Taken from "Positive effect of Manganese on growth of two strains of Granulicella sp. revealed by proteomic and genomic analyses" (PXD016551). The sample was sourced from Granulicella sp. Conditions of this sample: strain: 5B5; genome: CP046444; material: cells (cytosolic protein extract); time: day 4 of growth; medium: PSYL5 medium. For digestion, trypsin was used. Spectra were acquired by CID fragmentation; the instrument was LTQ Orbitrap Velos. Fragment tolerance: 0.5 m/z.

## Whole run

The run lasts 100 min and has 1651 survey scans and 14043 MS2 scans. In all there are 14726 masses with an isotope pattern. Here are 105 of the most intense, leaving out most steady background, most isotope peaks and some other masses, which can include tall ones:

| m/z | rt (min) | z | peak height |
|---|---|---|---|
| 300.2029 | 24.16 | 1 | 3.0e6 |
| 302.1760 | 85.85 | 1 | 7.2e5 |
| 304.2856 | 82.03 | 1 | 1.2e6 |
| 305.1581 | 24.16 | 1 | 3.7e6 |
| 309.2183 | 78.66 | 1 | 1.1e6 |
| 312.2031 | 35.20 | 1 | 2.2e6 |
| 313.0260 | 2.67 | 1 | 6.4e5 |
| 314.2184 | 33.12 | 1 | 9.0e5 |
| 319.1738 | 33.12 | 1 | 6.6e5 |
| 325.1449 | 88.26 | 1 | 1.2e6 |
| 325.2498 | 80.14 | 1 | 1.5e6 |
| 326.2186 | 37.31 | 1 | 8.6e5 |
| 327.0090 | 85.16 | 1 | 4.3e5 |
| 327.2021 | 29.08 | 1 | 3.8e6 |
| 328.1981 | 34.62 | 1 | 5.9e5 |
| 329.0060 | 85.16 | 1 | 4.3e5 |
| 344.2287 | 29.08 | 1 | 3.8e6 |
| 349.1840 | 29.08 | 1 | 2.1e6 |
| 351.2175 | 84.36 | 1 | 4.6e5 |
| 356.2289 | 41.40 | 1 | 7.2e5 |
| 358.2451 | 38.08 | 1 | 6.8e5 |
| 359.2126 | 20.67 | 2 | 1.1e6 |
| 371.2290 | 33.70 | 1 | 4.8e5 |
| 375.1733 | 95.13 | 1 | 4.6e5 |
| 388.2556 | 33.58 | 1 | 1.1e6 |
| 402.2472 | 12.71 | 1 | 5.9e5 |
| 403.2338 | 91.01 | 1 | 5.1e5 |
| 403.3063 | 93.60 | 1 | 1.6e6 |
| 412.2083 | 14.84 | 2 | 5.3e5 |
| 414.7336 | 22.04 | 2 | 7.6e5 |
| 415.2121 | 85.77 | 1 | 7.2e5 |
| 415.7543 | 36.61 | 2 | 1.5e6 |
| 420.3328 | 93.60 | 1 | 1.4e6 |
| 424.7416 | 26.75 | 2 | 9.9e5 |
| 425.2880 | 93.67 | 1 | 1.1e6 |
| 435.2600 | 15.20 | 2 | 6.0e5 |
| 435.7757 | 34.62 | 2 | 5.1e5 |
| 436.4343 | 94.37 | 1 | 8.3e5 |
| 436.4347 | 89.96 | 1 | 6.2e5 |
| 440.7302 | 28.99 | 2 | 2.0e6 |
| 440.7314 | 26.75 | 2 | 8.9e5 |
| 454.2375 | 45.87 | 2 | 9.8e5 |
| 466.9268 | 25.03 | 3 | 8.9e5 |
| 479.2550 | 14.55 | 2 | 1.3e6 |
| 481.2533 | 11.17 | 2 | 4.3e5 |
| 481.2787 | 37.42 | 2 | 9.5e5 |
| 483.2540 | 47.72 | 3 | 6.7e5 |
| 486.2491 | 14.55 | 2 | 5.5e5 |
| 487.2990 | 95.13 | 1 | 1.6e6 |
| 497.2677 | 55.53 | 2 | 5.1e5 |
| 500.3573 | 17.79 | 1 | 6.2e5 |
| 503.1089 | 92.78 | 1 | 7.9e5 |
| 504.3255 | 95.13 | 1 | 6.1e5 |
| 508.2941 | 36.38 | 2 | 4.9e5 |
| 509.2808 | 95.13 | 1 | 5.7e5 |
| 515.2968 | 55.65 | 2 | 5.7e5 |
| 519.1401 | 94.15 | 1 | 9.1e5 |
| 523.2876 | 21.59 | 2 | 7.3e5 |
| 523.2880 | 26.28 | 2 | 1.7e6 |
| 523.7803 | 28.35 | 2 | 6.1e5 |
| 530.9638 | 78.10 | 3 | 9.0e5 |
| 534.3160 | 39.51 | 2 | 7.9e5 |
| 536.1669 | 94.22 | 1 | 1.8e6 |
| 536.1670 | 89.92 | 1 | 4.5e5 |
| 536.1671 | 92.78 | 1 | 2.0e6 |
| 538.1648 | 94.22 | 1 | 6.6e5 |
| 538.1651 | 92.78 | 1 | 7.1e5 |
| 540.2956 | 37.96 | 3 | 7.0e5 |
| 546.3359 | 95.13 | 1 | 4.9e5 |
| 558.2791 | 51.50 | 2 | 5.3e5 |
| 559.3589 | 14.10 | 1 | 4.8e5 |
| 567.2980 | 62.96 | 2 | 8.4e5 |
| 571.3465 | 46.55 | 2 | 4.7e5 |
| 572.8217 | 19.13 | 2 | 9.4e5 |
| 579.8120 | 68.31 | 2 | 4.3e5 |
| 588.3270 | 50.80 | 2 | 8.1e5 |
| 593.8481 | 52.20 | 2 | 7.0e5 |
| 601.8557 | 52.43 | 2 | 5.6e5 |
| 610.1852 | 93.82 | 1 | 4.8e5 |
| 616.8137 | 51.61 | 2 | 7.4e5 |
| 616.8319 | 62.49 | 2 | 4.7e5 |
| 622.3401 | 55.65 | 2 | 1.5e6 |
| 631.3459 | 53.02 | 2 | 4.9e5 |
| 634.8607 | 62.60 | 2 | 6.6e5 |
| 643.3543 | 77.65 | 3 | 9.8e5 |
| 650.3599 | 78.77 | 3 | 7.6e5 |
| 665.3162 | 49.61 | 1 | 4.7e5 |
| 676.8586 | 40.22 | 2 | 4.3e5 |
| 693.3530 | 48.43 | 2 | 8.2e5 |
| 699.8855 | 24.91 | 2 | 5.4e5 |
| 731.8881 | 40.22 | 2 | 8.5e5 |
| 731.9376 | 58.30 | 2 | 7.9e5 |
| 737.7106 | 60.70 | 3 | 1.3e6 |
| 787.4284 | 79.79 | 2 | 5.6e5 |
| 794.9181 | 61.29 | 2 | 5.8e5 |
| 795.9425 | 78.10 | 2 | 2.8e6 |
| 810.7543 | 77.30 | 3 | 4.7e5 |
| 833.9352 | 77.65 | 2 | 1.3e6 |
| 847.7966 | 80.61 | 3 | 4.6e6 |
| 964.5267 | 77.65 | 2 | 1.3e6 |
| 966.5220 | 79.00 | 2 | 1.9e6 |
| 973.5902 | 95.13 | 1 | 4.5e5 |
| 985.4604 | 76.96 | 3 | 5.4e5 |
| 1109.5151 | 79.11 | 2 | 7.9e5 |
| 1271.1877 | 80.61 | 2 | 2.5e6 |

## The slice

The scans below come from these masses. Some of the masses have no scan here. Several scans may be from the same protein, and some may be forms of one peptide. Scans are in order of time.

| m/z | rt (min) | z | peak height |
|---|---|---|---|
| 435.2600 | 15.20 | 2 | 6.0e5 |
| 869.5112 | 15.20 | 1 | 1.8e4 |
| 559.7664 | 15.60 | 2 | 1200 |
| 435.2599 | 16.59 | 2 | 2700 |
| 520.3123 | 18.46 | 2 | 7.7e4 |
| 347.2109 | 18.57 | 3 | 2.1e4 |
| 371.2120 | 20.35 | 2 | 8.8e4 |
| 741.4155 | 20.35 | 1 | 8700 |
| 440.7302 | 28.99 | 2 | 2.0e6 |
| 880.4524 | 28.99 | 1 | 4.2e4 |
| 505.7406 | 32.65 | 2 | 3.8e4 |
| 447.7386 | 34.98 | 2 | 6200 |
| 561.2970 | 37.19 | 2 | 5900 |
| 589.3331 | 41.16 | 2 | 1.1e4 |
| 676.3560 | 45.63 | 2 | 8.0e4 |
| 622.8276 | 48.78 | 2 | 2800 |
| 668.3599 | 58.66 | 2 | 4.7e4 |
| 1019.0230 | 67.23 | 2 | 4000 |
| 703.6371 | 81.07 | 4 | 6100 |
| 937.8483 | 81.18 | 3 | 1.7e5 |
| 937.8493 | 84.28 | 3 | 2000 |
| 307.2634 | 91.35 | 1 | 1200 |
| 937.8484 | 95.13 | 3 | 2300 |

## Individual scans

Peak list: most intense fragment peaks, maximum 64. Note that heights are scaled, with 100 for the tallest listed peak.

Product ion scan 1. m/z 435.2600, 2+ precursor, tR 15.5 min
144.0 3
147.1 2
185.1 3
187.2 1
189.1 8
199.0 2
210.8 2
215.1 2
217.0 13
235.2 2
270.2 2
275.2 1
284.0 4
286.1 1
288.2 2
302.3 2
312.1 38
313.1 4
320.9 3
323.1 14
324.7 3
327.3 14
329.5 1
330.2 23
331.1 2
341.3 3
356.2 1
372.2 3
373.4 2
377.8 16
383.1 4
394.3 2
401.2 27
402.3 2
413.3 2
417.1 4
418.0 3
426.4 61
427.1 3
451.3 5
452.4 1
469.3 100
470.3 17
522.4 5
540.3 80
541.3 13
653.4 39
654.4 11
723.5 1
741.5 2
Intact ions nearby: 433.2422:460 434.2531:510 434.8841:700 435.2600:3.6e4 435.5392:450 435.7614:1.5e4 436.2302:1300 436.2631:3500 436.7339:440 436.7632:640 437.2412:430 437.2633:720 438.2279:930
Rank 1: DTIAPPKK
How sure: 99%
Could also be: none
Protein: Viral histone-like protein (GRAN_1759, A0A4Q0T8T8, Granulicella sibirica)
Labelled peaks:
144.0 3 ?
147.1 2 y1
185.1 3 ?
187.2 1 ?
189.1 8 a2
199.0 2 ?
210.8 2 ?
215.1 2 ?
217.0 13 b2
235.2 2 ?
270.2 2 ?
275.2 1 y2
284.0 4 ?
286.1 1 ?
288.2 2 ?
302.3 2 a3
312.1 38 b3-18
313.1 4 ?
320.9 3 ?
323.1 14 ?
324.7 3 ?
327.3 14 y6(2+)
329.5 1 ?
330.2 23 b3
331.1 2 ?
341.3 3 ?
356.2 1 ?
372.2 3 y3
373.4 2 ?
377.8 16 y7(2+)
383.1 4 ?
394.3 2 ?
401.2 27 b4
402.3 2 b4 13C
413.3 2 ?
417.1 4 ?
418.0 3 ?
426.4 61 precursor-18(2+)
427.1 3 ?
451.3 5 y4-18
452.4 1 y4-18 13C
469.3 100 y4
470.3 17 y4 13C
522.4 5 y5-18
540.3 80 y5
541.3 13 y5 13C
653.4 39 y6
654.4 11 y6 13C
723.5 1 ?
741.5 2 ?

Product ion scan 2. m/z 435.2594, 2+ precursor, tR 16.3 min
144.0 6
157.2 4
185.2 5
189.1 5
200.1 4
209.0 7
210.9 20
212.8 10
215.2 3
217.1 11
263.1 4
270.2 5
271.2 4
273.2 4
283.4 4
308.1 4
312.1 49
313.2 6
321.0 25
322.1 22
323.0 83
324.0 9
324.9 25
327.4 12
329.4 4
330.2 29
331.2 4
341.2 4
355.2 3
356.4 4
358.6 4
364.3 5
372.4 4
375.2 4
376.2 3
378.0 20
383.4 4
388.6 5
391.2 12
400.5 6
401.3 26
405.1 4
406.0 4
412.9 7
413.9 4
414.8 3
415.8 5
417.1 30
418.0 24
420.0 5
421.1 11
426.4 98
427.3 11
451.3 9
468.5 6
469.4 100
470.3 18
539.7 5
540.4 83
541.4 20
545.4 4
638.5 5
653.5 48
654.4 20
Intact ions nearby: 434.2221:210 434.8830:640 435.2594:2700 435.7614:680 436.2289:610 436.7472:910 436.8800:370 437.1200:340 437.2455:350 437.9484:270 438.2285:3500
The same precursor as scan 1. Shared peaks include that scan's b3, b4, y3, y4, y5, y6, y6(2+) and y7(2+).
Rank 1: DTIAPPKK
How sure: 98%
Could also be: none
Protein: Viral histone-like protein (GRAN_1759, A0A4Q0T8T8, Granulicella sibirica)
Labelled peaks:
144.0 6 ?
157.2 4 ?
185.2 5 ?
189.1 5 a2
200.1 4 ?
209.0 7 ?
210.9 20 ?
212.8 10 ?
215.2 3 ?
217.1 11 b2
263.1 4 ?
270.2 5 ?
271.2 4 ?
273.2 4 ?
283.4 4 ?
308.1 4 ?
312.1 49 ?
313.2 6 ?
321.0 25 ?
322.1 22 ?
323.0 83 ?
324.0 9 ?
324.9 25 ?
327.4 12 y6(2+)
329.4 4 ?
330.2 29 b3
331.2 4 ?
341.2 4 ?
355.2 3 ?
356.4 4 ?
358.6 4 ?
364.3 5 ?
372.4 4 y3
375.2 4 ?
376.2 3 ?
378.0 20 y7(2+)
383.4 4 ?
388.6 5 ?
391.2 12 ?
400.5 6 ?
401.3 26 b4
405.1 4 ?
406.0 4 ?
412.9 7 ?
413.9 4 ?
414.8 3 ?
415.8 5 ?
417.1 30 ?
418.0 24 ?
420.0 5 ?
421.1 11 ?
426.4 98 precursor-18(2+)
427.3 11 ?
451.3 9 ?
468.5 6 ?
469.4 100 y4
470.3 18 y4 13C
539.7 5 ?
540.4 83 y5
541.4 20 y5 13C
545.4 4 ?
638.5 5 ?
653.5 48 y6
654.4 20 y6 13C

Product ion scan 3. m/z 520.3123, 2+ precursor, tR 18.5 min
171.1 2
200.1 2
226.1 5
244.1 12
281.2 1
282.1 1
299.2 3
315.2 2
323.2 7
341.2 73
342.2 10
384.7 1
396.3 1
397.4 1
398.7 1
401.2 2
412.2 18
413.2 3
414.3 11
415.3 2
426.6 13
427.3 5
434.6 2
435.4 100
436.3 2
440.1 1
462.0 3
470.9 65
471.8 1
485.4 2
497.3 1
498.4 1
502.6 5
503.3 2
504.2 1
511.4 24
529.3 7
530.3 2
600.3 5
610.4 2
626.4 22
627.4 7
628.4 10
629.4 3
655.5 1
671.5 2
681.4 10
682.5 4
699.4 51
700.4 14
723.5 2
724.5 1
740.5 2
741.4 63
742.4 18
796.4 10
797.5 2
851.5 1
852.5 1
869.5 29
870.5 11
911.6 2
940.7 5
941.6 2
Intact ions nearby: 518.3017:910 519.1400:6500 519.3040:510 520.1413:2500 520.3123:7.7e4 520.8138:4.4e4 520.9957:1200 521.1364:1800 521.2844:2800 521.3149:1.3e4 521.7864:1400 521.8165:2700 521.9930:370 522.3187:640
Rank 1: VAKDTIAPPK
How sure: 99%
Could also be: none
Protein: Viral histone-like protein (GRAN_1759, A0A4Q0T8T8, Granulicella sibirica)
Labelled peaks:
171.1 2 b2
200.1 2 ?
226.1 5 y2-18
244.1 12 y2
281.2 1 ?
282.1 1 ?
299.2 3 b3
315.2 2 ?
323.2 7 y3-18
341.2 73 y3
342.2 10 ?
384.7 1 ?
396.3 1 ?
397.4 1 ?
398.7 1 ?
401.2 2 ?
412.2 18 y4
413.2 3 y4 13C
414.3 11 b4
415.3 2 b4 13C
426.6 13 ?
427.3 5 ?
434.6 2 ?
435.4 100 y8(2+)
436.3 2 ?
440.1 1 ?
462.0 3 ?
470.9 65 y9(2+)
471.8 1 ?
485.4 2 ?
497.3 1 ?
498.4 1 ?
502.6 5 ?
503.3 2 ?
504.2 1 ?
511.4 24 precursor-18(2+)
529.3 7 ?
530.3 2 ?
600.3 5 a6
610.4 2 b6-18
626.4 22 y6
627.4 7 y6 13C
628.4 10 b6
629.4 3 b6 13C
655.5 1 ?
671.5 2 ?
681.4 10 b7-18
682.5 4 ?
699.4 51 b7
700.4 14 b7 13C
723.5 2 y7-18
724.5 1 ?
740.5 2 ?
741.4 63 y7
742.4 18 y7 13C
796.4 10 b8
797.5 2 b8 13C
851.5 1 ?
852.5 1 ?
869.5 29 y8
870.5 11 y8 13C
911.6 2 ?
940.7 5 y9
941.6 2 y9 13C

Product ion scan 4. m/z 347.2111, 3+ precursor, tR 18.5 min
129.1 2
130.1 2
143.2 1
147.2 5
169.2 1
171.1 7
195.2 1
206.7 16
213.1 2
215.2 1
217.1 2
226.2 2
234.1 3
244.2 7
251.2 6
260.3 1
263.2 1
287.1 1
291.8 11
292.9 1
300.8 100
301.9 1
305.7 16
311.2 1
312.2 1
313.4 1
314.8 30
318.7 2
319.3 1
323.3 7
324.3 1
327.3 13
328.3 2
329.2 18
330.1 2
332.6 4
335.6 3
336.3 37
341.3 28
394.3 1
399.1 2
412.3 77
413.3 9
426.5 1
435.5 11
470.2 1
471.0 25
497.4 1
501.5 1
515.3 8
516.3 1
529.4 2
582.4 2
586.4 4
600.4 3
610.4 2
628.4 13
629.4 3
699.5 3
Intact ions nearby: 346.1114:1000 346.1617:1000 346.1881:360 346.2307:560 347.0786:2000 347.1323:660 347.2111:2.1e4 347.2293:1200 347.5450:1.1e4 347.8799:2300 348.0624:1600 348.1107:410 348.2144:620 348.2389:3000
Same neutral mass as scan 3, at another charge and at about the same time. Recurring here: scan 3's b2, b6, b7, y2, y3, y4, y8(2+) and y9(2+).
Rank 1: VAKDTIAPPK
How sure: 99%
Could also be: none
Protein: Viral histone-like protein (GRAN_1759, A0A4Q0T8T8, Granulicella sibirica)
Labelled peaks:
129.1 2 y1-18
130.1 2 ?
143.2 1 ?
147.2 5 y1
169.2 1 ?
171.1 7 b2
195.2 1 ?
206.7 16 y4(2+)
213.1 2 ?
215.2 1 ?
217.1 2 ?
226.2 2 ?
234.1 3 ?
244.2 7 y2
251.2 6 ?
260.3 1 ?
263.2 1 ?
287.1 1 ?
291.8 11 ?
292.9 1 ?
300.8 100 ?
301.9 1 ?
305.7 16 b6-18(2+)
311.2 1 ?
312.2 1 ?
313.4 1 ?
314.8 30 b6(2+)
318.7 2 ?
319.3 1 ?
323.3 7 y3-18
324.3 1 ?
327.3 13 ?
328.3 2 ?
329.2 18 ?
330.1 2 ?
332.6 4 ?
335.6 3 ?
336.3 37 ?
341.3 28 y3
394.3 1 ?
399.1 2 ?
412.3 77 y4
413.3 9 y4 13C
426.5 1 ?
435.5 11 y8(2+)
470.2 1 ?
471.0 25 y9(2+)
497.4 1 ?
501.5 1 ?
515.3 8 b5
516.3 1 b5 13C
529.4 2 ?
582.4 2 ?
586.4 4 ?
600.4 3 ?
610.4 2 ?
628.4 13 b6
629.4 3 b6 13C
699.5 3 b7

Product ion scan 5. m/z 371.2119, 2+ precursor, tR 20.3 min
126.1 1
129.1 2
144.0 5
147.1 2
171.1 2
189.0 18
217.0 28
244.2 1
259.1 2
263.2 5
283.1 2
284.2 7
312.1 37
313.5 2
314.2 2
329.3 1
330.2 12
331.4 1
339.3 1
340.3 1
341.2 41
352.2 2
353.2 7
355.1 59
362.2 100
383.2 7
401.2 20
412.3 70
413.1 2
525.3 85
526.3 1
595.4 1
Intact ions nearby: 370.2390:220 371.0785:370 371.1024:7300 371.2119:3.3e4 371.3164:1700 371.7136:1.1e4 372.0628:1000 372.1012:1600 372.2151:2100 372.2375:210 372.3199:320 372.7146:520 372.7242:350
Relative to scan 2, this peptide measures about 128.10 Da lighter. Recurring here: scan 2's b2, b3 and b4. Shifted by that mass, divided by the ion's charge: scan 2's y4 to 341.2 (y3 here), y5 to 412.3 (y4 here), y6 to 525.3 (y5 here), y6(2+) to 263.2 (y5(2+) here), y7(2+) to 314.2 (y6(2+) here).
Rank 1: DTIAPPK
How sure: 99%
Could also be: none
Protein: Viral histone-like protein (GRAN_1759, A0A4Q0T8T8, Granulicella sibirica)
Labelled peaks:
126.1 1 ?
129.1 2 y1-18
144.0 5 ?
147.1 2 y1
171.1 2 ?
189.0 18 a2
217.0 28 b2
244.2 1 ?
259.1 2 ?
263.2 5 y5(2+)
283.1 2 ?
284.2 7 ?
312.1 37 b3-18
313.5 2 ?
314.2 2 y6(2+)
329.3 1 ?
330.2 12 b3
331.4 1 ?
339.3 1 ?
340.3 1 ?
341.2 41 y3
352.2 2 ?
353.2 7 ?
355.1 59 ?
362.2 100 precursor-18(2+)
383.2 7 b4-18
401.2 20 b4
412.3 70 y4
413.1 2 y4 13C
525.3 85 y5
526.3 1 y5 13C
595.4 1 ?

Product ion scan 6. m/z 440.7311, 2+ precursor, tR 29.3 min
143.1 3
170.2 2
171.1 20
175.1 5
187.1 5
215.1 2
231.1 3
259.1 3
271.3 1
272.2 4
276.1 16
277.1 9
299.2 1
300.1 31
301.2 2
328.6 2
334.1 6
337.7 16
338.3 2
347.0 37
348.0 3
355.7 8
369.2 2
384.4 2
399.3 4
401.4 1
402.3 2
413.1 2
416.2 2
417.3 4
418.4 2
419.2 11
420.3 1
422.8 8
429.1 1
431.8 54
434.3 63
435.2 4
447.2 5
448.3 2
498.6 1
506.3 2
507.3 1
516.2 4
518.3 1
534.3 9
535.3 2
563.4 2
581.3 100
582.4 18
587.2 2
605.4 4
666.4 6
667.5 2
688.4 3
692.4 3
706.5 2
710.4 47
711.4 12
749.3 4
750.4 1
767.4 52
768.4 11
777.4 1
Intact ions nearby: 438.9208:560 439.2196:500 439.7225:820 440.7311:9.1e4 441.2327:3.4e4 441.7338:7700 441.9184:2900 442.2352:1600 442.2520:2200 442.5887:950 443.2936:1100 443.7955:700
Rank 1: LGEFSATR
How sure: 99%
Could also be: none
Protein: Small ribosomal subunit protein uS19 (rpsS, A0A7W7ZA24, Granulicella aggregans)
Labelled peaks:
143.1 3 a2
170.2 2 ?
171.1 20 b2
175.1 5 y1
187.1 5 ?
215.1 2 ?
231.1 3 ?
259.1 3 y2-17
271.3 1 ?
272.2 4 a3
276.1 16 y2
277.1 9 ?
299.2 1 ?
300.1 31 b3
301.2 2 ?
328.6 2 ?
334.1 6 ?
337.7 16 ?
338.3 2 ?
347.0 37 ?
348.0 3 ?
355.7 8 y6(2+)
369.2 2 ?
384.4 2 ?
399.3 4 ?
401.4 1 ?
402.3 2 ?
413.1 2 ?
416.2 2 y4-18
417.3 4 y4-17
418.4 2 ?
419.2 11 a4
420.3 1 ?
422.8 8 ?
429.1 1 ?
431.8 54 precursor-18(2+)
434.3 63 y4
435.2 4 y4 13C
447.2 5 b4
448.3 2 b4 13C
498.6 1 ?
506.3 2 ?
507.3 1 ?
516.2 4 b5-18
518.3 1 ?
534.3 9 b5
535.3 2 b5 13C
563.4 2 ?
581.3 100 y5
582.4 18 y5 13C
587.2 2 ?
605.4 4 b6
666.4 6 ?
667.5 2 ?
688.4 3 b7-18
692.4 3 y6-18
706.5 2 b7
710.4 47 y6
711.4 12 y6 13C
749.3 4 y7-18
750.4 1 ?
767.4 52 y7
768.4 11 y7 13C
777.4 1 ?

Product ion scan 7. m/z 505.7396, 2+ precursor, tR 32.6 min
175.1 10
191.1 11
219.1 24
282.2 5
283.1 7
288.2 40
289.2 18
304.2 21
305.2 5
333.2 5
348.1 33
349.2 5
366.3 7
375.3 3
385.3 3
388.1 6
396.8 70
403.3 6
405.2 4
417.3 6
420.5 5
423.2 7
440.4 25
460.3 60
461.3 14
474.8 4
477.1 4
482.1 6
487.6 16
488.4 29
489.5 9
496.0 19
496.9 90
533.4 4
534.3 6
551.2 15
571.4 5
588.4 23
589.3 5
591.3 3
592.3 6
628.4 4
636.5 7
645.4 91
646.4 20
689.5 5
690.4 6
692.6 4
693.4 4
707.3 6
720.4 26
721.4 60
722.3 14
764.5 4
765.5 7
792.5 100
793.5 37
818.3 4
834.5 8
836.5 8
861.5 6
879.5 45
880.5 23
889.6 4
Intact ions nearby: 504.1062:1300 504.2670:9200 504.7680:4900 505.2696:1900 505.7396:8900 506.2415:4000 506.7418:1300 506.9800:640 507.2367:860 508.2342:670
Rank 1: MSFGQGVER
How sure: 99%
Could also be: none
Protein: Large ribosomal subunit protein bL19 (rplS, A0A4V1L588, Granulicella sibirica)
Labelled peaks:
175.1 10 y1
191.1 11 a2
219.1 24 b2
282.2 5 ?
283.1 7 ?
288.2 40 ?
289.2 18 ?
304.2 21 y2
305.2 5 ?
333.2 5 ?
348.1 33 b3-18
349.2 5 ?
366.3 7 b3
375.3 3 ?
385.3 3 y3-18
388.1 6 ?
396.8 70 y7(2+)
403.3 6 y3
405.2 4 b4-18
417.3 6 ?
420.5 5 ?
423.2 7 b4
440.4 25 y8(2+)
460.3 60 y4
461.3 14 y4 13C
474.8 4 ?
477.1 4 ?
482.1 6 ?
487.6 16 ?
488.4 29 ?
489.5 9 ?
496.0 19 ?
496.9 90 precursor-18(2+)
533.4 4 ?
534.3 6 b5-17
551.2 15 b5
571.4 5 y5-17
588.4 23 y5
589.3 5 y5 13C
591.3 3 b6-17
592.3 6 ?
628.4 4 y6-17
636.5 7 ?
645.4 91 y6
646.4 20 y6 13C
689.5 5 ?
690.4 6 b7-17
692.6 4 ?
693.4 4 ?
707.3 6 b7
720.4 26 ?
721.4 60 ?
722.3 14 ?
764.5 4 ?
765.5 7 ?
792.5 100 y7
793.5 37 y7 13C
818.3 4 ?
834.5 8 ?
836.5 8 b8
861.5 6 y8-18
879.5 45 y8
880.5 23 y8 13C
889.6 4 ?

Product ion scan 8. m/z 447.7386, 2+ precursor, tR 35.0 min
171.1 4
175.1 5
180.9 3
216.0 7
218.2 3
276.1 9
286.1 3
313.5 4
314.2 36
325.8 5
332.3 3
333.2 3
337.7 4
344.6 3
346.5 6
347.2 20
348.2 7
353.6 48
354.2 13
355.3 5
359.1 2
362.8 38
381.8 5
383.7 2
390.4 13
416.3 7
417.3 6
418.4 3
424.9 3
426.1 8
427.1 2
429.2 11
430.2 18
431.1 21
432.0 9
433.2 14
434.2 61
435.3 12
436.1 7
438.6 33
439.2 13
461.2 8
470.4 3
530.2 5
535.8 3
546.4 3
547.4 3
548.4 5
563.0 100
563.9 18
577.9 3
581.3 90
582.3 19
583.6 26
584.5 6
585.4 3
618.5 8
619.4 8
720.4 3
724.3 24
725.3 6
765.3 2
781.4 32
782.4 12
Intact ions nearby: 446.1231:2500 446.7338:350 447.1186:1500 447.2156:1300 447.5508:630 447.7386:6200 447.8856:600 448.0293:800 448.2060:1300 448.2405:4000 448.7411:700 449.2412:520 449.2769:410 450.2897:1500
Against scan 6, the neutral mass is about 14.01 Da heavier. Shared peaks include scan 6's b2, y1, y2, y4 and y5. Shifted by that mass, divided by the ion's charge: that scan's b3 to 314.2, b4 to 461.2, b7 to 720.4, y6 to 724.3, y6(2+) to 362.8.
Rank 1: LGE(me)FSATR
How sure: 90%
Could also be: none
Protein: Small ribosomal subunit protein uS19 (rpsS, A0A7W7ZA24, Granulicella aggregans)
Labelled peaks:
171.1 4 b2
175.1 5 y1
180.9 3 ?
216.0 7 ?
218.2 3 ?
276.1 9 y2
286.1 3 a3
313.5 4 ?
314.2 36 b3
325.8 5 ?
332.3 3 ?
333.2 3 ?
337.7 4 ?
344.6 3 ?
346.5 6 ?
347.2 20 y3
348.2 7 ?
353.6 48 ?
354.2 13 ?
355.3 5 ?
359.1 2 ?
362.8 38 y6(2+)
381.8 5 ?
383.7 2 ?
390.4 13 ?
416.3 7 y4-18
417.3 6 ?
418.4 3 ?
424.9 3 ?
426.1 8 ?
427.1 2 ?
429.2 11 ?
430.2 18 ?
431.1 21 ?
432.0 9 ?
433.2 14 a4
434.2 61 y4
435.3 12 y4 13C
436.1 7 ?
438.6 33 precursor-18(2+)
439.2 13 ?
461.2 8 b4
470.4 3 ?
530.2 5 b5-18
535.8 3 ?
546.4 3 ?
547.4 3 ?
548.4 5 ?
563.0 100 ?
563.9 18 ?
577.9 3 ?
581.3 90 y5
582.3 19 y5 13C
583.6 26 ?
584.5 6 ?
585.4 3 ?
618.5 8 ?
619.4 8 ?
720.4 3 b7
724.3 24 y6
725.3 6 y6 13C
765.3 2 ?
781.4 32 y7
782.4 12 y7 13C

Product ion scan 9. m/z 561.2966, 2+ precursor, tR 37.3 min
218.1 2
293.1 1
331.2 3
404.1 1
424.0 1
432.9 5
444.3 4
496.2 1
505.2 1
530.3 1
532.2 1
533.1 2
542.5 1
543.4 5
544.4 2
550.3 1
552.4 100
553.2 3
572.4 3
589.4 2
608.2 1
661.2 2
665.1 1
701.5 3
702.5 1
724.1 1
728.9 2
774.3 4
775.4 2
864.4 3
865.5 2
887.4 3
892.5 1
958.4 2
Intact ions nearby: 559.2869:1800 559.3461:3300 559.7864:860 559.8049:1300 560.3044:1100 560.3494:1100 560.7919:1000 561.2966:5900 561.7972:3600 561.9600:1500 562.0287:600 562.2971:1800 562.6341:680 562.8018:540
Rank 1: QEYEQLIAK
How sure: 98%
Could also be: none
Protein: Keratin, type I cytoskeletal 9 (KRT9, P35527, Homo sapiens) (or a close relative), a common contaminant
Labelled peaks:
218.1 2 ?
293.1 1 ?
331.2 3 y3
404.1 1 ?
424.0 1 ?
432.9 5 y7(2+)
444.3 4 y4
496.2 1 ?
505.2 1 ?
530.3 1 ?
532.2 1 ?
533.1 2 ?
542.5 1 ?
543.4 5 ?
544.4 2 ?
550.3 1 ?
552.4 100 precursor-18(2+)
553.2 3 ?
572.4 3 y5
589.4 2 ?
608.2 1 ?
661.2 2 ?
665.1 1 ?
701.5 3 y6
702.5 1 y6 13C
724.1 1 ?
728.9 2 ?
774.3 4 b6-17
775.4 2 b6-17 13C
864.4 3 y7
865.5 2 y7 13C
887.4 3 b7-17
892.5 1 ?
958.4 2 ?

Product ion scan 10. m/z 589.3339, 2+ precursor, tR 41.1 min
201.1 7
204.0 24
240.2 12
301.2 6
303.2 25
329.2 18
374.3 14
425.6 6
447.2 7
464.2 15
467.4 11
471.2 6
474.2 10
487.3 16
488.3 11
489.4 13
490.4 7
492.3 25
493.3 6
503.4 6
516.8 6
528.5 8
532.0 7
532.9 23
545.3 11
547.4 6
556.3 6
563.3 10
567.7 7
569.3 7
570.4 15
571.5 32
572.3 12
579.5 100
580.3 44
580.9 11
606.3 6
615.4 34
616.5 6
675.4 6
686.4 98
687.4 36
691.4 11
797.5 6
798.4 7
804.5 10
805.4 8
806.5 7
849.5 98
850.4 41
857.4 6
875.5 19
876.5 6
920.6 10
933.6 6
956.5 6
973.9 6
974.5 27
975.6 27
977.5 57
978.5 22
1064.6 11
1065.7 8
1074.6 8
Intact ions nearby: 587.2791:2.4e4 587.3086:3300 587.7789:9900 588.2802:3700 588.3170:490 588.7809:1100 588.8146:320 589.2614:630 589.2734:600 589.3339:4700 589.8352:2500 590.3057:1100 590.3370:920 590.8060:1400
Rank 1: ATEKGGFLGLGK
How sure: 75%
Could also be: none
Protein: Outer membrane protein A (GRAN_1109, A0A4Q0T6Y2, Granulicella sibirica), if the peptide is right
Labelled peaks:
201.1 7 ?
204.0 24 y2
240.2 12 ?
301.2 6 ?
303.2 25 ?
329.2 18 ?
374.3 14 y4
425.6 6 ?
447.2 7 ?
464.2 15 ?
467.4 11 ?
471.2 6 ?
474.2 10 ?
487.3 16 b5 or y5
488.3 11 ?
489.4 13 ?
490.4 7 ?
492.3 25 ?
493.3 6 ?
503.4 6 y10(2+)
516.8 6 ?
528.5 8 ?
532.0 7 ?
532.9 23 ?
545.3 11 ?
547.4 6 ?
556.3 6 ?
563.3 10 ?
567.7 7 ?
569.3 7 ?
570.4 15 ?
571.5 32 ?
572.3 12 ?
579.5 100 ?
580.3 44 ?
580.9 11 ?
606.3 6 ?
615.4 34 ?
616.5 6 ?
675.4 6 ?
686.4 98 ?
687.4 36 ?
691.4 11 y7
797.5 6 ?
798.4 7 ?
804.5 10 b8
805.4 8 ?
806.5 7 ?
849.5 98 ?
850.4 41 ?
857.4 6 ?
875.5 19 ?
876.5 6 ?
920.6 10 ?
933.6 6 ?
956.5 6 b10-18
973.9 6 ?
974.5 27 b10
975.6 27 ?
977.5 57 ?
978.5 22 ?
1064.6 11 ?
1065.7 8 ?
1074.6 8 ?

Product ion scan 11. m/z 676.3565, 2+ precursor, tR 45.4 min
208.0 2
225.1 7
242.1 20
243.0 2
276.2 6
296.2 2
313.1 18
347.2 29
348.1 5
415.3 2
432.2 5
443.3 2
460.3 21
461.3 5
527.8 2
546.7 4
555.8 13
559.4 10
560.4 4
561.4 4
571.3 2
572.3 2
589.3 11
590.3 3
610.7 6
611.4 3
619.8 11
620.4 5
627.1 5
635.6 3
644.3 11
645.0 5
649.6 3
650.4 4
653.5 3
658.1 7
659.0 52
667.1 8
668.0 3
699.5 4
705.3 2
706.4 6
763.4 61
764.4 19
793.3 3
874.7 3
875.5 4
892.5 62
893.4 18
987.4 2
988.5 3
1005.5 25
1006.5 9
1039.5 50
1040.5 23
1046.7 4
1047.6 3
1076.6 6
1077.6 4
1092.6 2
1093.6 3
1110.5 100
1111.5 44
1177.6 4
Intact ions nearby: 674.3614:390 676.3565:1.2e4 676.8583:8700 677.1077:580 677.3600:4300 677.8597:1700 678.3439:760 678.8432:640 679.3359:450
Rank 1: LQAFEGM(ox)VIASR(me)
How sure: 80%
Could also be: none
Protein: Large ribosomal subunit protein bL19 (rplS, A0A4V1L588, Granulicella sibirica), if the peptide is right
Labelled peaks:
208.0 2 ?
225.1 7 b2-17
242.1 20 b2
243.0 2 ?
276.2 6 y2
296.2 2 b3-17
313.1 18 b3
347.2 29 y3
348.1 5 ?
415.3 2 ?
432.2 5 a4
443.3 2 ?
460.3 21 b4 or y4
461.3 5 ?
527.8 2 ?
546.7 4 ?
555.8 13 y10(2+)
559.4 10 y5
560.4 4 y5 13C
561.4 4 ?
571.3 2 b5-18
572.3 2 ?
589.3 11 b5
590.3 3 b5 13C
610.7 6 ?
611.4 3 ?
619.8 11 y11(2+)
620.4 5 ?
627.1 5 ?
635.6 3 ?
644.3 11 ?
645.0 5 ?
649.6 3 ?
650.4 4 ?
653.5 3 ?
658.1 7 ?
659.0 52 ?
667.1 8 precursor-18(2+)
668.0 3 ?
699.5 4 ?
705.3 2 ?
706.4 6 y6
763.4 61 y7
764.4 19 y7 13C
793.3 3 b7
874.7 3 ?
875.5 4 ?
892.5 62 y8
893.4 18 y8 13C
987.4 2 b9-18
988.5 3 b9-17
1005.5 25 b9
1006.5 9 b9 13C
1039.5 50 y9
1040.5 23 y9 13C
1046.7 4 ?
1047.6 3 ?
1076.6 6 b10
1077.6 4 b10 13C
1092.6 2 y10-18
1093.6 3 y10-17
1110.5 100 y10
1111.5 44 y10 13C
1177.6 4 ?

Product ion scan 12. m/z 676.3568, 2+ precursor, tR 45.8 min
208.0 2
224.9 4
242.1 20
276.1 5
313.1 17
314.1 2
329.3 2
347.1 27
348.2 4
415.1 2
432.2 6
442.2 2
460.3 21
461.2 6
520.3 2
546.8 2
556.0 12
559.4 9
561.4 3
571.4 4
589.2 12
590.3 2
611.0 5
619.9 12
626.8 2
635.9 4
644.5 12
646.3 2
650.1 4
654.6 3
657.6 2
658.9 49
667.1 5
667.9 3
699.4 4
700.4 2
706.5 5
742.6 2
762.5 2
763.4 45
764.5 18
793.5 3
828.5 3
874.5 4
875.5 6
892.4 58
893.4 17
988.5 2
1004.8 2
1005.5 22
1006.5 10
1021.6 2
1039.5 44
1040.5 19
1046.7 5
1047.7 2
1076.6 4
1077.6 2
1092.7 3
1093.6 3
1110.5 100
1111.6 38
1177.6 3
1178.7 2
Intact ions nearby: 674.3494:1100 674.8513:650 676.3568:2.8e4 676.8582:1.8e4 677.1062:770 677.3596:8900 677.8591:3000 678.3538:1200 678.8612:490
Rank 1: LQAFEGM(ox)VIASR(me)
How sure: 80%
Could also be: none
Protein: Large ribosomal subunit protein bL19 (rplS, A0A4V1L588, Granulicella sibirica), if the peptide is right
Labelled peaks:
208.0 2 ?
224.9 4 ?
242.1 20 b2
276.1 5 y2
313.1 17 b3
314.1 2 ?
329.3 2 y3-18
347.1 27 y3
348.2 4 ?
415.1 2 ?
432.2 6 a4
442.2 2 ?
460.3 21 y4 or b4
461.2 6 ?
520.3 2 ?
546.8 2 ?
556.0 12 y10(2+)
559.4 9 y5
561.4 3 a5
571.4 4 b5-18
589.2 12 b5
590.3 2 b5 13C
611.0 5 ?
619.9 12 y11(2+)
626.8 2 ?
635.9 4 ?
644.5 12 ?
646.3 2 b6
650.1 4 ?
654.6 3 ?
657.6 2 ?
658.9 49 ?
667.1 5 ?
667.9 3 ?
699.4 4 ?
700.4 2 ?
706.5 5 y6
742.6 2 ?
762.5 2 ?
763.4 45 y7
764.5 18 y7 13C
793.5 3 b7
828.5 3 ?
874.5 4 ?
875.5 6 ?
892.4 58 y8
893.4 17 y8 13C
988.5 2 b9-17
1004.8 2 ?
1005.5 22 b9
1006.5 10 b9 13C
1021.6 2 y9-18
1039.5 44 y9
1040.5 19 y9 13C
1046.7 5 ?
1047.7 2 ?
1076.6 4 b10
1077.6 2 b10 13C
1092.7 3 y10-18
1093.6 3 y10-17
1110.5 100 y10
1111.6 38 y10 13C
1177.6 3 ?
1178.7 2 ?

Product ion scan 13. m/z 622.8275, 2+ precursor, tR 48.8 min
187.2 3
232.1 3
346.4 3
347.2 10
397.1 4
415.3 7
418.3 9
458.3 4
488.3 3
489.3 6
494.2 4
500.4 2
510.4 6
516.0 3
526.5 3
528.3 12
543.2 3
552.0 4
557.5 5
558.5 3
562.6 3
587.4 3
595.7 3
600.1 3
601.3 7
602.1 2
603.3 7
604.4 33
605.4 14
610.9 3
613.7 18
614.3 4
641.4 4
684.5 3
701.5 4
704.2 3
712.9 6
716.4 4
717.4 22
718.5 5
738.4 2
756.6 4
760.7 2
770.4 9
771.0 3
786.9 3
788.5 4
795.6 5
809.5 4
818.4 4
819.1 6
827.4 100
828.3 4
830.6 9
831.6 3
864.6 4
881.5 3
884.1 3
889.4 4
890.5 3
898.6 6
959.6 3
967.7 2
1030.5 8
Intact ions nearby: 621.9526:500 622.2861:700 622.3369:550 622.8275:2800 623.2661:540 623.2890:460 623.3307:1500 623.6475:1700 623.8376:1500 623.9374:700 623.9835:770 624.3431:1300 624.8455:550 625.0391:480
Rank 1: LTAELLDAAN(deam)GR
How sure: 98%
Could also be: none
Protein: Small ribosomal subunit protein uS7 (rpsG, A0A7W7ZAM0, Granulicella aggregans)
Labelled peaks:
187.2 3 a2
232.1 3 y2
346.4 3 ?
347.2 10 y3
397.1 4 ?
415.3 7 b4
418.3 9 y4
458.3 4 ?
488.3 3 ?
489.3 6 y5
494.2 4 ?
500.4 2 a5
510.4 6 b5-18
516.0 3 ?
526.5 3 ?
528.3 12 b5
543.2 3 ?
552.0 4 ?
557.5 5 ?
558.5 3 ?
562.6 3 ?
587.4 3 y6-17
595.7 3 ?
600.1 3 ?
601.3 7 ?
602.1 2 ?
603.3 7 ?
604.4 33 y6
605.4 14 y6 13C
610.9 3 ?
613.7 18 precursor-18(2+)
614.3 4 ?
641.4 4 b6
684.5 3 ?
701.5 4 ?
704.2 3 ?
712.9 6 ?
716.4 4 ?
717.4 22 y7
718.5 5 y7 13C
738.4 2 b7-18
756.6 4 b7
760.7 2 ?
770.4 9 ?
771.0 3 ?
786.9 3 ?
788.5 4 ?
795.6 5 ?
809.5 4 b8-18
818.4 4 ?
819.1 6 ?
827.4 100 b8
828.3 4 b8 13C
830.6 9 y8
831.6 3 y8 13C
864.6 4 ?
881.5 3 ?
884.1 3 ?
889.4 4 ?
890.5 3 ?
898.6 6 b9
959.6 3 y9
967.7 2 ?
1030.5 8 ?

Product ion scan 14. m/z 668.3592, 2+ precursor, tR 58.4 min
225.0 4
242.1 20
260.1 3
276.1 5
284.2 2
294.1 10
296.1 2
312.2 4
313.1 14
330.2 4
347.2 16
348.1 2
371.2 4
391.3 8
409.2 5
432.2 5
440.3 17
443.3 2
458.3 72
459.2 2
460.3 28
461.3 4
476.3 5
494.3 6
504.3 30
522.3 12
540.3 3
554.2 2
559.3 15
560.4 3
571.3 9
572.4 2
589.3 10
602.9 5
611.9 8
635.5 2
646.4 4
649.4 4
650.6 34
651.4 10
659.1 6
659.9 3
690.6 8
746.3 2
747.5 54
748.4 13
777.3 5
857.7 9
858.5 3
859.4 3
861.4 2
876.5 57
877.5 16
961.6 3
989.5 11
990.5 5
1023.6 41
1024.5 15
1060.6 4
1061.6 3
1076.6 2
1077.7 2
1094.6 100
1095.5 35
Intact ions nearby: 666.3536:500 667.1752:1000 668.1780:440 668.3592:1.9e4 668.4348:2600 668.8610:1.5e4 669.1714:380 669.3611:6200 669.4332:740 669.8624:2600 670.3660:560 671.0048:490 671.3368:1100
Rank 1: LQAFEGMVIASR(me)
How sure: 90%
Could also be: none
Protein: Large ribosomal subunit protein bL19 (rplS, A0A4V1L588, Granulicella sibirica)
Labelled peaks:
225.0 4 ?
242.1 20 b2
260.1 3 ?
276.1 5 y2
284.2 2 ?
294.1 10 ?
296.1 2 b3-17
312.2 4 ?
313.1 14 b3
330.2 4 y3-17
347.2 16 y3
348.1 2 ?
371.2 4 ?
391.3 8 ?
409.2 5 ?
432.2 5 a4
440.3 17 ?
443.3 2 ?
458.3 72 ?
459.2 2 ?
460.3 28 y4 or b4
461.3 4 ?
476.3 5 ?
494.3 6 ?
504.3 30 ?
522.3 12 ?
540.3 3 ?
554.2 2 ?
559.3 15 y5
560.4 3 y5 13C
571.3 9 b5-18
572.4 2 ?
589.3 10 b5
602.9 5 ?
611.9 8 y11(2+)
635.5 2 ?
646.4 4 b6
649.4 4 ?
650.6 34 ?
651.4 10 ?
659.1 6 ?
659.9 3 ?
690.6 8 y6
746.3 2 ?
747.5 54 y7
748.4 13 y7 13C
777.3 5 b7
857.7 9 ?
858.5 3 ?
859.4 3 ?
861.4 2 ?
876.5 57 y8
877.5 16 y8 13C
961.6 3 a9
989.5 11 b9
990.5 5 b9 13C
1023.6 41 y9
1024.5 15 y9 13C
1060.6 4 b10
1061.6 3 b10 13C
1076.6 2 y10-18
1077.7 2 ?
1094.6 100 y10
1095.5 35 y10 13C

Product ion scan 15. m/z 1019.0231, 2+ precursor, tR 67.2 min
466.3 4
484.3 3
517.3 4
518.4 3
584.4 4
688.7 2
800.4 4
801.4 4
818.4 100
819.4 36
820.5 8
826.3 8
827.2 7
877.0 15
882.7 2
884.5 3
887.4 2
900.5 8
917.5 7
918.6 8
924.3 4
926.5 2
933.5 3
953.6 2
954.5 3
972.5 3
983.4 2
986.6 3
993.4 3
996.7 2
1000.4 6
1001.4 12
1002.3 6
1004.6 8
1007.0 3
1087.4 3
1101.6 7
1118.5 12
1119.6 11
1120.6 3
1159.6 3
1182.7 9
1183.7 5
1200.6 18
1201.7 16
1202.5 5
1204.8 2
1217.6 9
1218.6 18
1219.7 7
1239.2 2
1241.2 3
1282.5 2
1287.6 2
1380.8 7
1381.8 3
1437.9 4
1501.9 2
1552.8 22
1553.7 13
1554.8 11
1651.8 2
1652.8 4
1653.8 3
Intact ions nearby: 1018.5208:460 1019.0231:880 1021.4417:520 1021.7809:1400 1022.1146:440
Rank 1: no peptide assigned

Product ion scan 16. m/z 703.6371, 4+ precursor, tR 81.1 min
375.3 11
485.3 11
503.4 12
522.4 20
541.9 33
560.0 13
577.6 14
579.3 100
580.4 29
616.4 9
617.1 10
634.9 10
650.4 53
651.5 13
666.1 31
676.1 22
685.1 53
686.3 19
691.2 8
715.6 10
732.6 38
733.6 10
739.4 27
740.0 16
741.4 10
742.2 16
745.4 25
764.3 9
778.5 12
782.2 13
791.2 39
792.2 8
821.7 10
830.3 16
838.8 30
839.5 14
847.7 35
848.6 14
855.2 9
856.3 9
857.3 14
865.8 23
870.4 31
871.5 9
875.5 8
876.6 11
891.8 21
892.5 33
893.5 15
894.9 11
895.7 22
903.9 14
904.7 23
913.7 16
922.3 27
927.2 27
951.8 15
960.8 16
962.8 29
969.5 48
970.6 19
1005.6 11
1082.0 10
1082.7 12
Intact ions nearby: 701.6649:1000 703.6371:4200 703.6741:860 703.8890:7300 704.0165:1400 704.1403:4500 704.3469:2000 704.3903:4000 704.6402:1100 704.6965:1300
Rank 1: unidentified

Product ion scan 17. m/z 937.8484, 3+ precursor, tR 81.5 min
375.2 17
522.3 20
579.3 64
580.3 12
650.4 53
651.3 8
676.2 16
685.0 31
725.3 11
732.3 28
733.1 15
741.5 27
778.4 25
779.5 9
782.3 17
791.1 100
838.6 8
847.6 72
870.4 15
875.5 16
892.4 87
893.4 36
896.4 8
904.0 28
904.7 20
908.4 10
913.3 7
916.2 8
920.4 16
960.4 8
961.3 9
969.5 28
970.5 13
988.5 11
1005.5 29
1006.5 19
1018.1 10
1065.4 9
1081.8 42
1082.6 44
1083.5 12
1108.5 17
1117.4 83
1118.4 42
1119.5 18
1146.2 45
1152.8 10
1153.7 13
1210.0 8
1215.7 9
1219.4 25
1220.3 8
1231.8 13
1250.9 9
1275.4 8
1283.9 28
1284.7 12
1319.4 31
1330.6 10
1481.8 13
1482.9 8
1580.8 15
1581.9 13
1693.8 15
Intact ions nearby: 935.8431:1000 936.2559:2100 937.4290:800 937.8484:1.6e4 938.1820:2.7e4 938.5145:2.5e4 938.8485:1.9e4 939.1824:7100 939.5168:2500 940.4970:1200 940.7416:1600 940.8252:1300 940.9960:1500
Rank 1: no reliable match

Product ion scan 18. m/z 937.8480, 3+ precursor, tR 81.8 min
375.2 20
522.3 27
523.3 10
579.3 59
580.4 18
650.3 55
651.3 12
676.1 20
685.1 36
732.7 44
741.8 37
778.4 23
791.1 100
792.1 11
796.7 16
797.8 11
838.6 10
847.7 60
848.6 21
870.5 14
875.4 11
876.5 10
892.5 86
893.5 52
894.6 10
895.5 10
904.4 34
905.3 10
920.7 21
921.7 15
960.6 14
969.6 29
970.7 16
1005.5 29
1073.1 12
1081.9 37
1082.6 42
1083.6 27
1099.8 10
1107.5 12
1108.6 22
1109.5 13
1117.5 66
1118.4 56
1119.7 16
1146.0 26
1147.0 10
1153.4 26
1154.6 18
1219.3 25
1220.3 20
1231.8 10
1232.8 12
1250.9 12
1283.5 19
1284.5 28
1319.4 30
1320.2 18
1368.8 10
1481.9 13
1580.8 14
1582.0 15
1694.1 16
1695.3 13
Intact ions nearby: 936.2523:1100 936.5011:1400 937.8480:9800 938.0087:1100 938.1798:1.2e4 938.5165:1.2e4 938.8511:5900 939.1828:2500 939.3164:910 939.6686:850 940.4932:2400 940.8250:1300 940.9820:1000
Rank 1: no confident match

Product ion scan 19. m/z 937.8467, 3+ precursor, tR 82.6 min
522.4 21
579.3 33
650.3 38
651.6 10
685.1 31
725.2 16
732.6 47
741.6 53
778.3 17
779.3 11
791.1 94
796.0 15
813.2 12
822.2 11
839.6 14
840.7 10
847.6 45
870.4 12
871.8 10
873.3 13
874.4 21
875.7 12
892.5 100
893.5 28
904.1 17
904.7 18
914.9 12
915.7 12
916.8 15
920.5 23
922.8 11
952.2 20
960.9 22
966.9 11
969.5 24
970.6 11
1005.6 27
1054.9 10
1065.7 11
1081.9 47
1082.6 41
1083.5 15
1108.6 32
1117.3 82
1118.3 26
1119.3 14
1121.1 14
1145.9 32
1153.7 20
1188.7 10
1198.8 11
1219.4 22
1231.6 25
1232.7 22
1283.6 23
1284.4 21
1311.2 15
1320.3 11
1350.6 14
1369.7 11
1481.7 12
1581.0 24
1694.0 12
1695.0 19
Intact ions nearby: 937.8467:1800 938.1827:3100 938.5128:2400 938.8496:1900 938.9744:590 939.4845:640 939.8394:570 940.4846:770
Rank 1: no confident match

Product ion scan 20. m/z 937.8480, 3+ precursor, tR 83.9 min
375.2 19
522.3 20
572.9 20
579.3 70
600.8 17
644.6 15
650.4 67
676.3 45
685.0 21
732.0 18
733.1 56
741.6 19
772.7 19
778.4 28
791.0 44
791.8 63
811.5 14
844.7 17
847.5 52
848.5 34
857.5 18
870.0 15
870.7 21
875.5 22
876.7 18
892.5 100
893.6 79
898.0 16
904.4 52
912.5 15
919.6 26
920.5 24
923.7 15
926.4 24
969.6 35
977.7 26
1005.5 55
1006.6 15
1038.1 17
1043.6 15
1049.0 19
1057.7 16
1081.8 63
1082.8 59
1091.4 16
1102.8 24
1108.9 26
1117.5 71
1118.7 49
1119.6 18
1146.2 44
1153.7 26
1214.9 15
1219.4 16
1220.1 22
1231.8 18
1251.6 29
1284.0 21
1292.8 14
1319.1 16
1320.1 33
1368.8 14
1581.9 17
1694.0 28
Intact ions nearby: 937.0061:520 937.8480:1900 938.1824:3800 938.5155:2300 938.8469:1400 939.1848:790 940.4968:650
Rank 1: no peptide assigned

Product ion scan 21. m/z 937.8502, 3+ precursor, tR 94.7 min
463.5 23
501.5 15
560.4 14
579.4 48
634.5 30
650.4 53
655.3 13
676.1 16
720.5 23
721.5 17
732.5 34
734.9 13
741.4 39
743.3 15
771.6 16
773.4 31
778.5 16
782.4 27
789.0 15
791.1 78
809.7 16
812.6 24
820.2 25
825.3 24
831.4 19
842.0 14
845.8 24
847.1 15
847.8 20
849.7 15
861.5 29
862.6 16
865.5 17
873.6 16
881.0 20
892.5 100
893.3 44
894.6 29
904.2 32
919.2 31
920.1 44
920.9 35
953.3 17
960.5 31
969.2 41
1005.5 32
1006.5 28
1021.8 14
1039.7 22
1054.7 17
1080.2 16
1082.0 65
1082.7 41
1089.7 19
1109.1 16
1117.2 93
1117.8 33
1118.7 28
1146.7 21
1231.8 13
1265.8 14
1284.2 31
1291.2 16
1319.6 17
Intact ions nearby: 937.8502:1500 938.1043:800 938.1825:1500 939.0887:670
Rank 1: none found

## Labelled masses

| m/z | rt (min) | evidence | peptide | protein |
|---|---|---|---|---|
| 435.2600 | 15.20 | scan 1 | DTIAPPKK | Viral histone-like protein (A0A4Q0T8T8) |
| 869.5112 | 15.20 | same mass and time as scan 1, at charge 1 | DTIAPPKK | Viral histone-like protein (A0A4Q0T8T8) |
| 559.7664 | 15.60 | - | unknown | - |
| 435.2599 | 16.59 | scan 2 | DTIAPPKK | Viral histone-like protein (A0A4Q0T8T8) |
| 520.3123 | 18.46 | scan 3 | VAKDTIAPPK | Viral histone-like protein (A0A4Q0T8T8) |
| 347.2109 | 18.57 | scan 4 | VAKDTIAPPK | Viral histone-like protein (A0A4Q0T8T8) |
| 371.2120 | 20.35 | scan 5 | DTIAPPK | Viral histone-like protein (A0A4Q0T8T8) |
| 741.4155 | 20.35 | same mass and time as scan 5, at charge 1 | DTIAPPK | Viral histone-like protein (A0A4Q0T8T8) |
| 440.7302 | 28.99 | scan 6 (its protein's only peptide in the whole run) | LGEFSATR | rpsS (rests on one peptide) |
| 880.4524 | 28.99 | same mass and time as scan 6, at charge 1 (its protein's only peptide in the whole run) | LGEFSATR | rpsS (rests on one peptide) |
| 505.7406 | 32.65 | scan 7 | MSFGQGVER | rplS |
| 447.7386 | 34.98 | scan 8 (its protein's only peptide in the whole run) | LGE(me)FSATR | rpsS (rests on one peptide) |
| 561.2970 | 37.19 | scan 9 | QEYEQLIAK | KRT9 of Homo sapiens (or a close relative), a contaminant |
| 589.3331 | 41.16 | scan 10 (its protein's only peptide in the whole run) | ATEKGGFLGLGK (uncertain) | Outer membrane protein A (A0A4Q0T6Y2), if the peptide is right (rests on one peptide) |
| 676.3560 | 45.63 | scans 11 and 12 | LQAFEGM(ox)VIASR(me) (uncertain) | rplS, if the peptide is right |
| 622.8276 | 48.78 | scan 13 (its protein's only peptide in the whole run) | LTAELLDAAN(deam)GR | rpsG (rests on one peptide) |
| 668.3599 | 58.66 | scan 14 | LQAFEGMVIASR(me) | rplS |
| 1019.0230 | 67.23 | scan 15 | unknown | - |
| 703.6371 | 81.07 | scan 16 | unknown | - |
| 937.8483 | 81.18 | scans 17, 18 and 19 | unknown | - |
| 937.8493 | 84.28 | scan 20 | unknown | - |
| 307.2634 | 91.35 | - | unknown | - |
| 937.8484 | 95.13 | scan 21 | unknown | - |

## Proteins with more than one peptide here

- Scans 1, 2, 3, 4 and 5: 3 peptides of Viral histone-like protein (GRAN_1759, A0A4Q0T8T8, Granulicella sibirica). These scans cover residues 88-98 of its 98 residues.
- Scans 7 and 14: 2 peptides of Large ribosomal subunit protein bL19 (rplS, A0A4V1L588, Granulicella sibirica). These scans cover residues 42-53 and 65-73 of its 118 residues. Scans 11 and 12 may belong here too.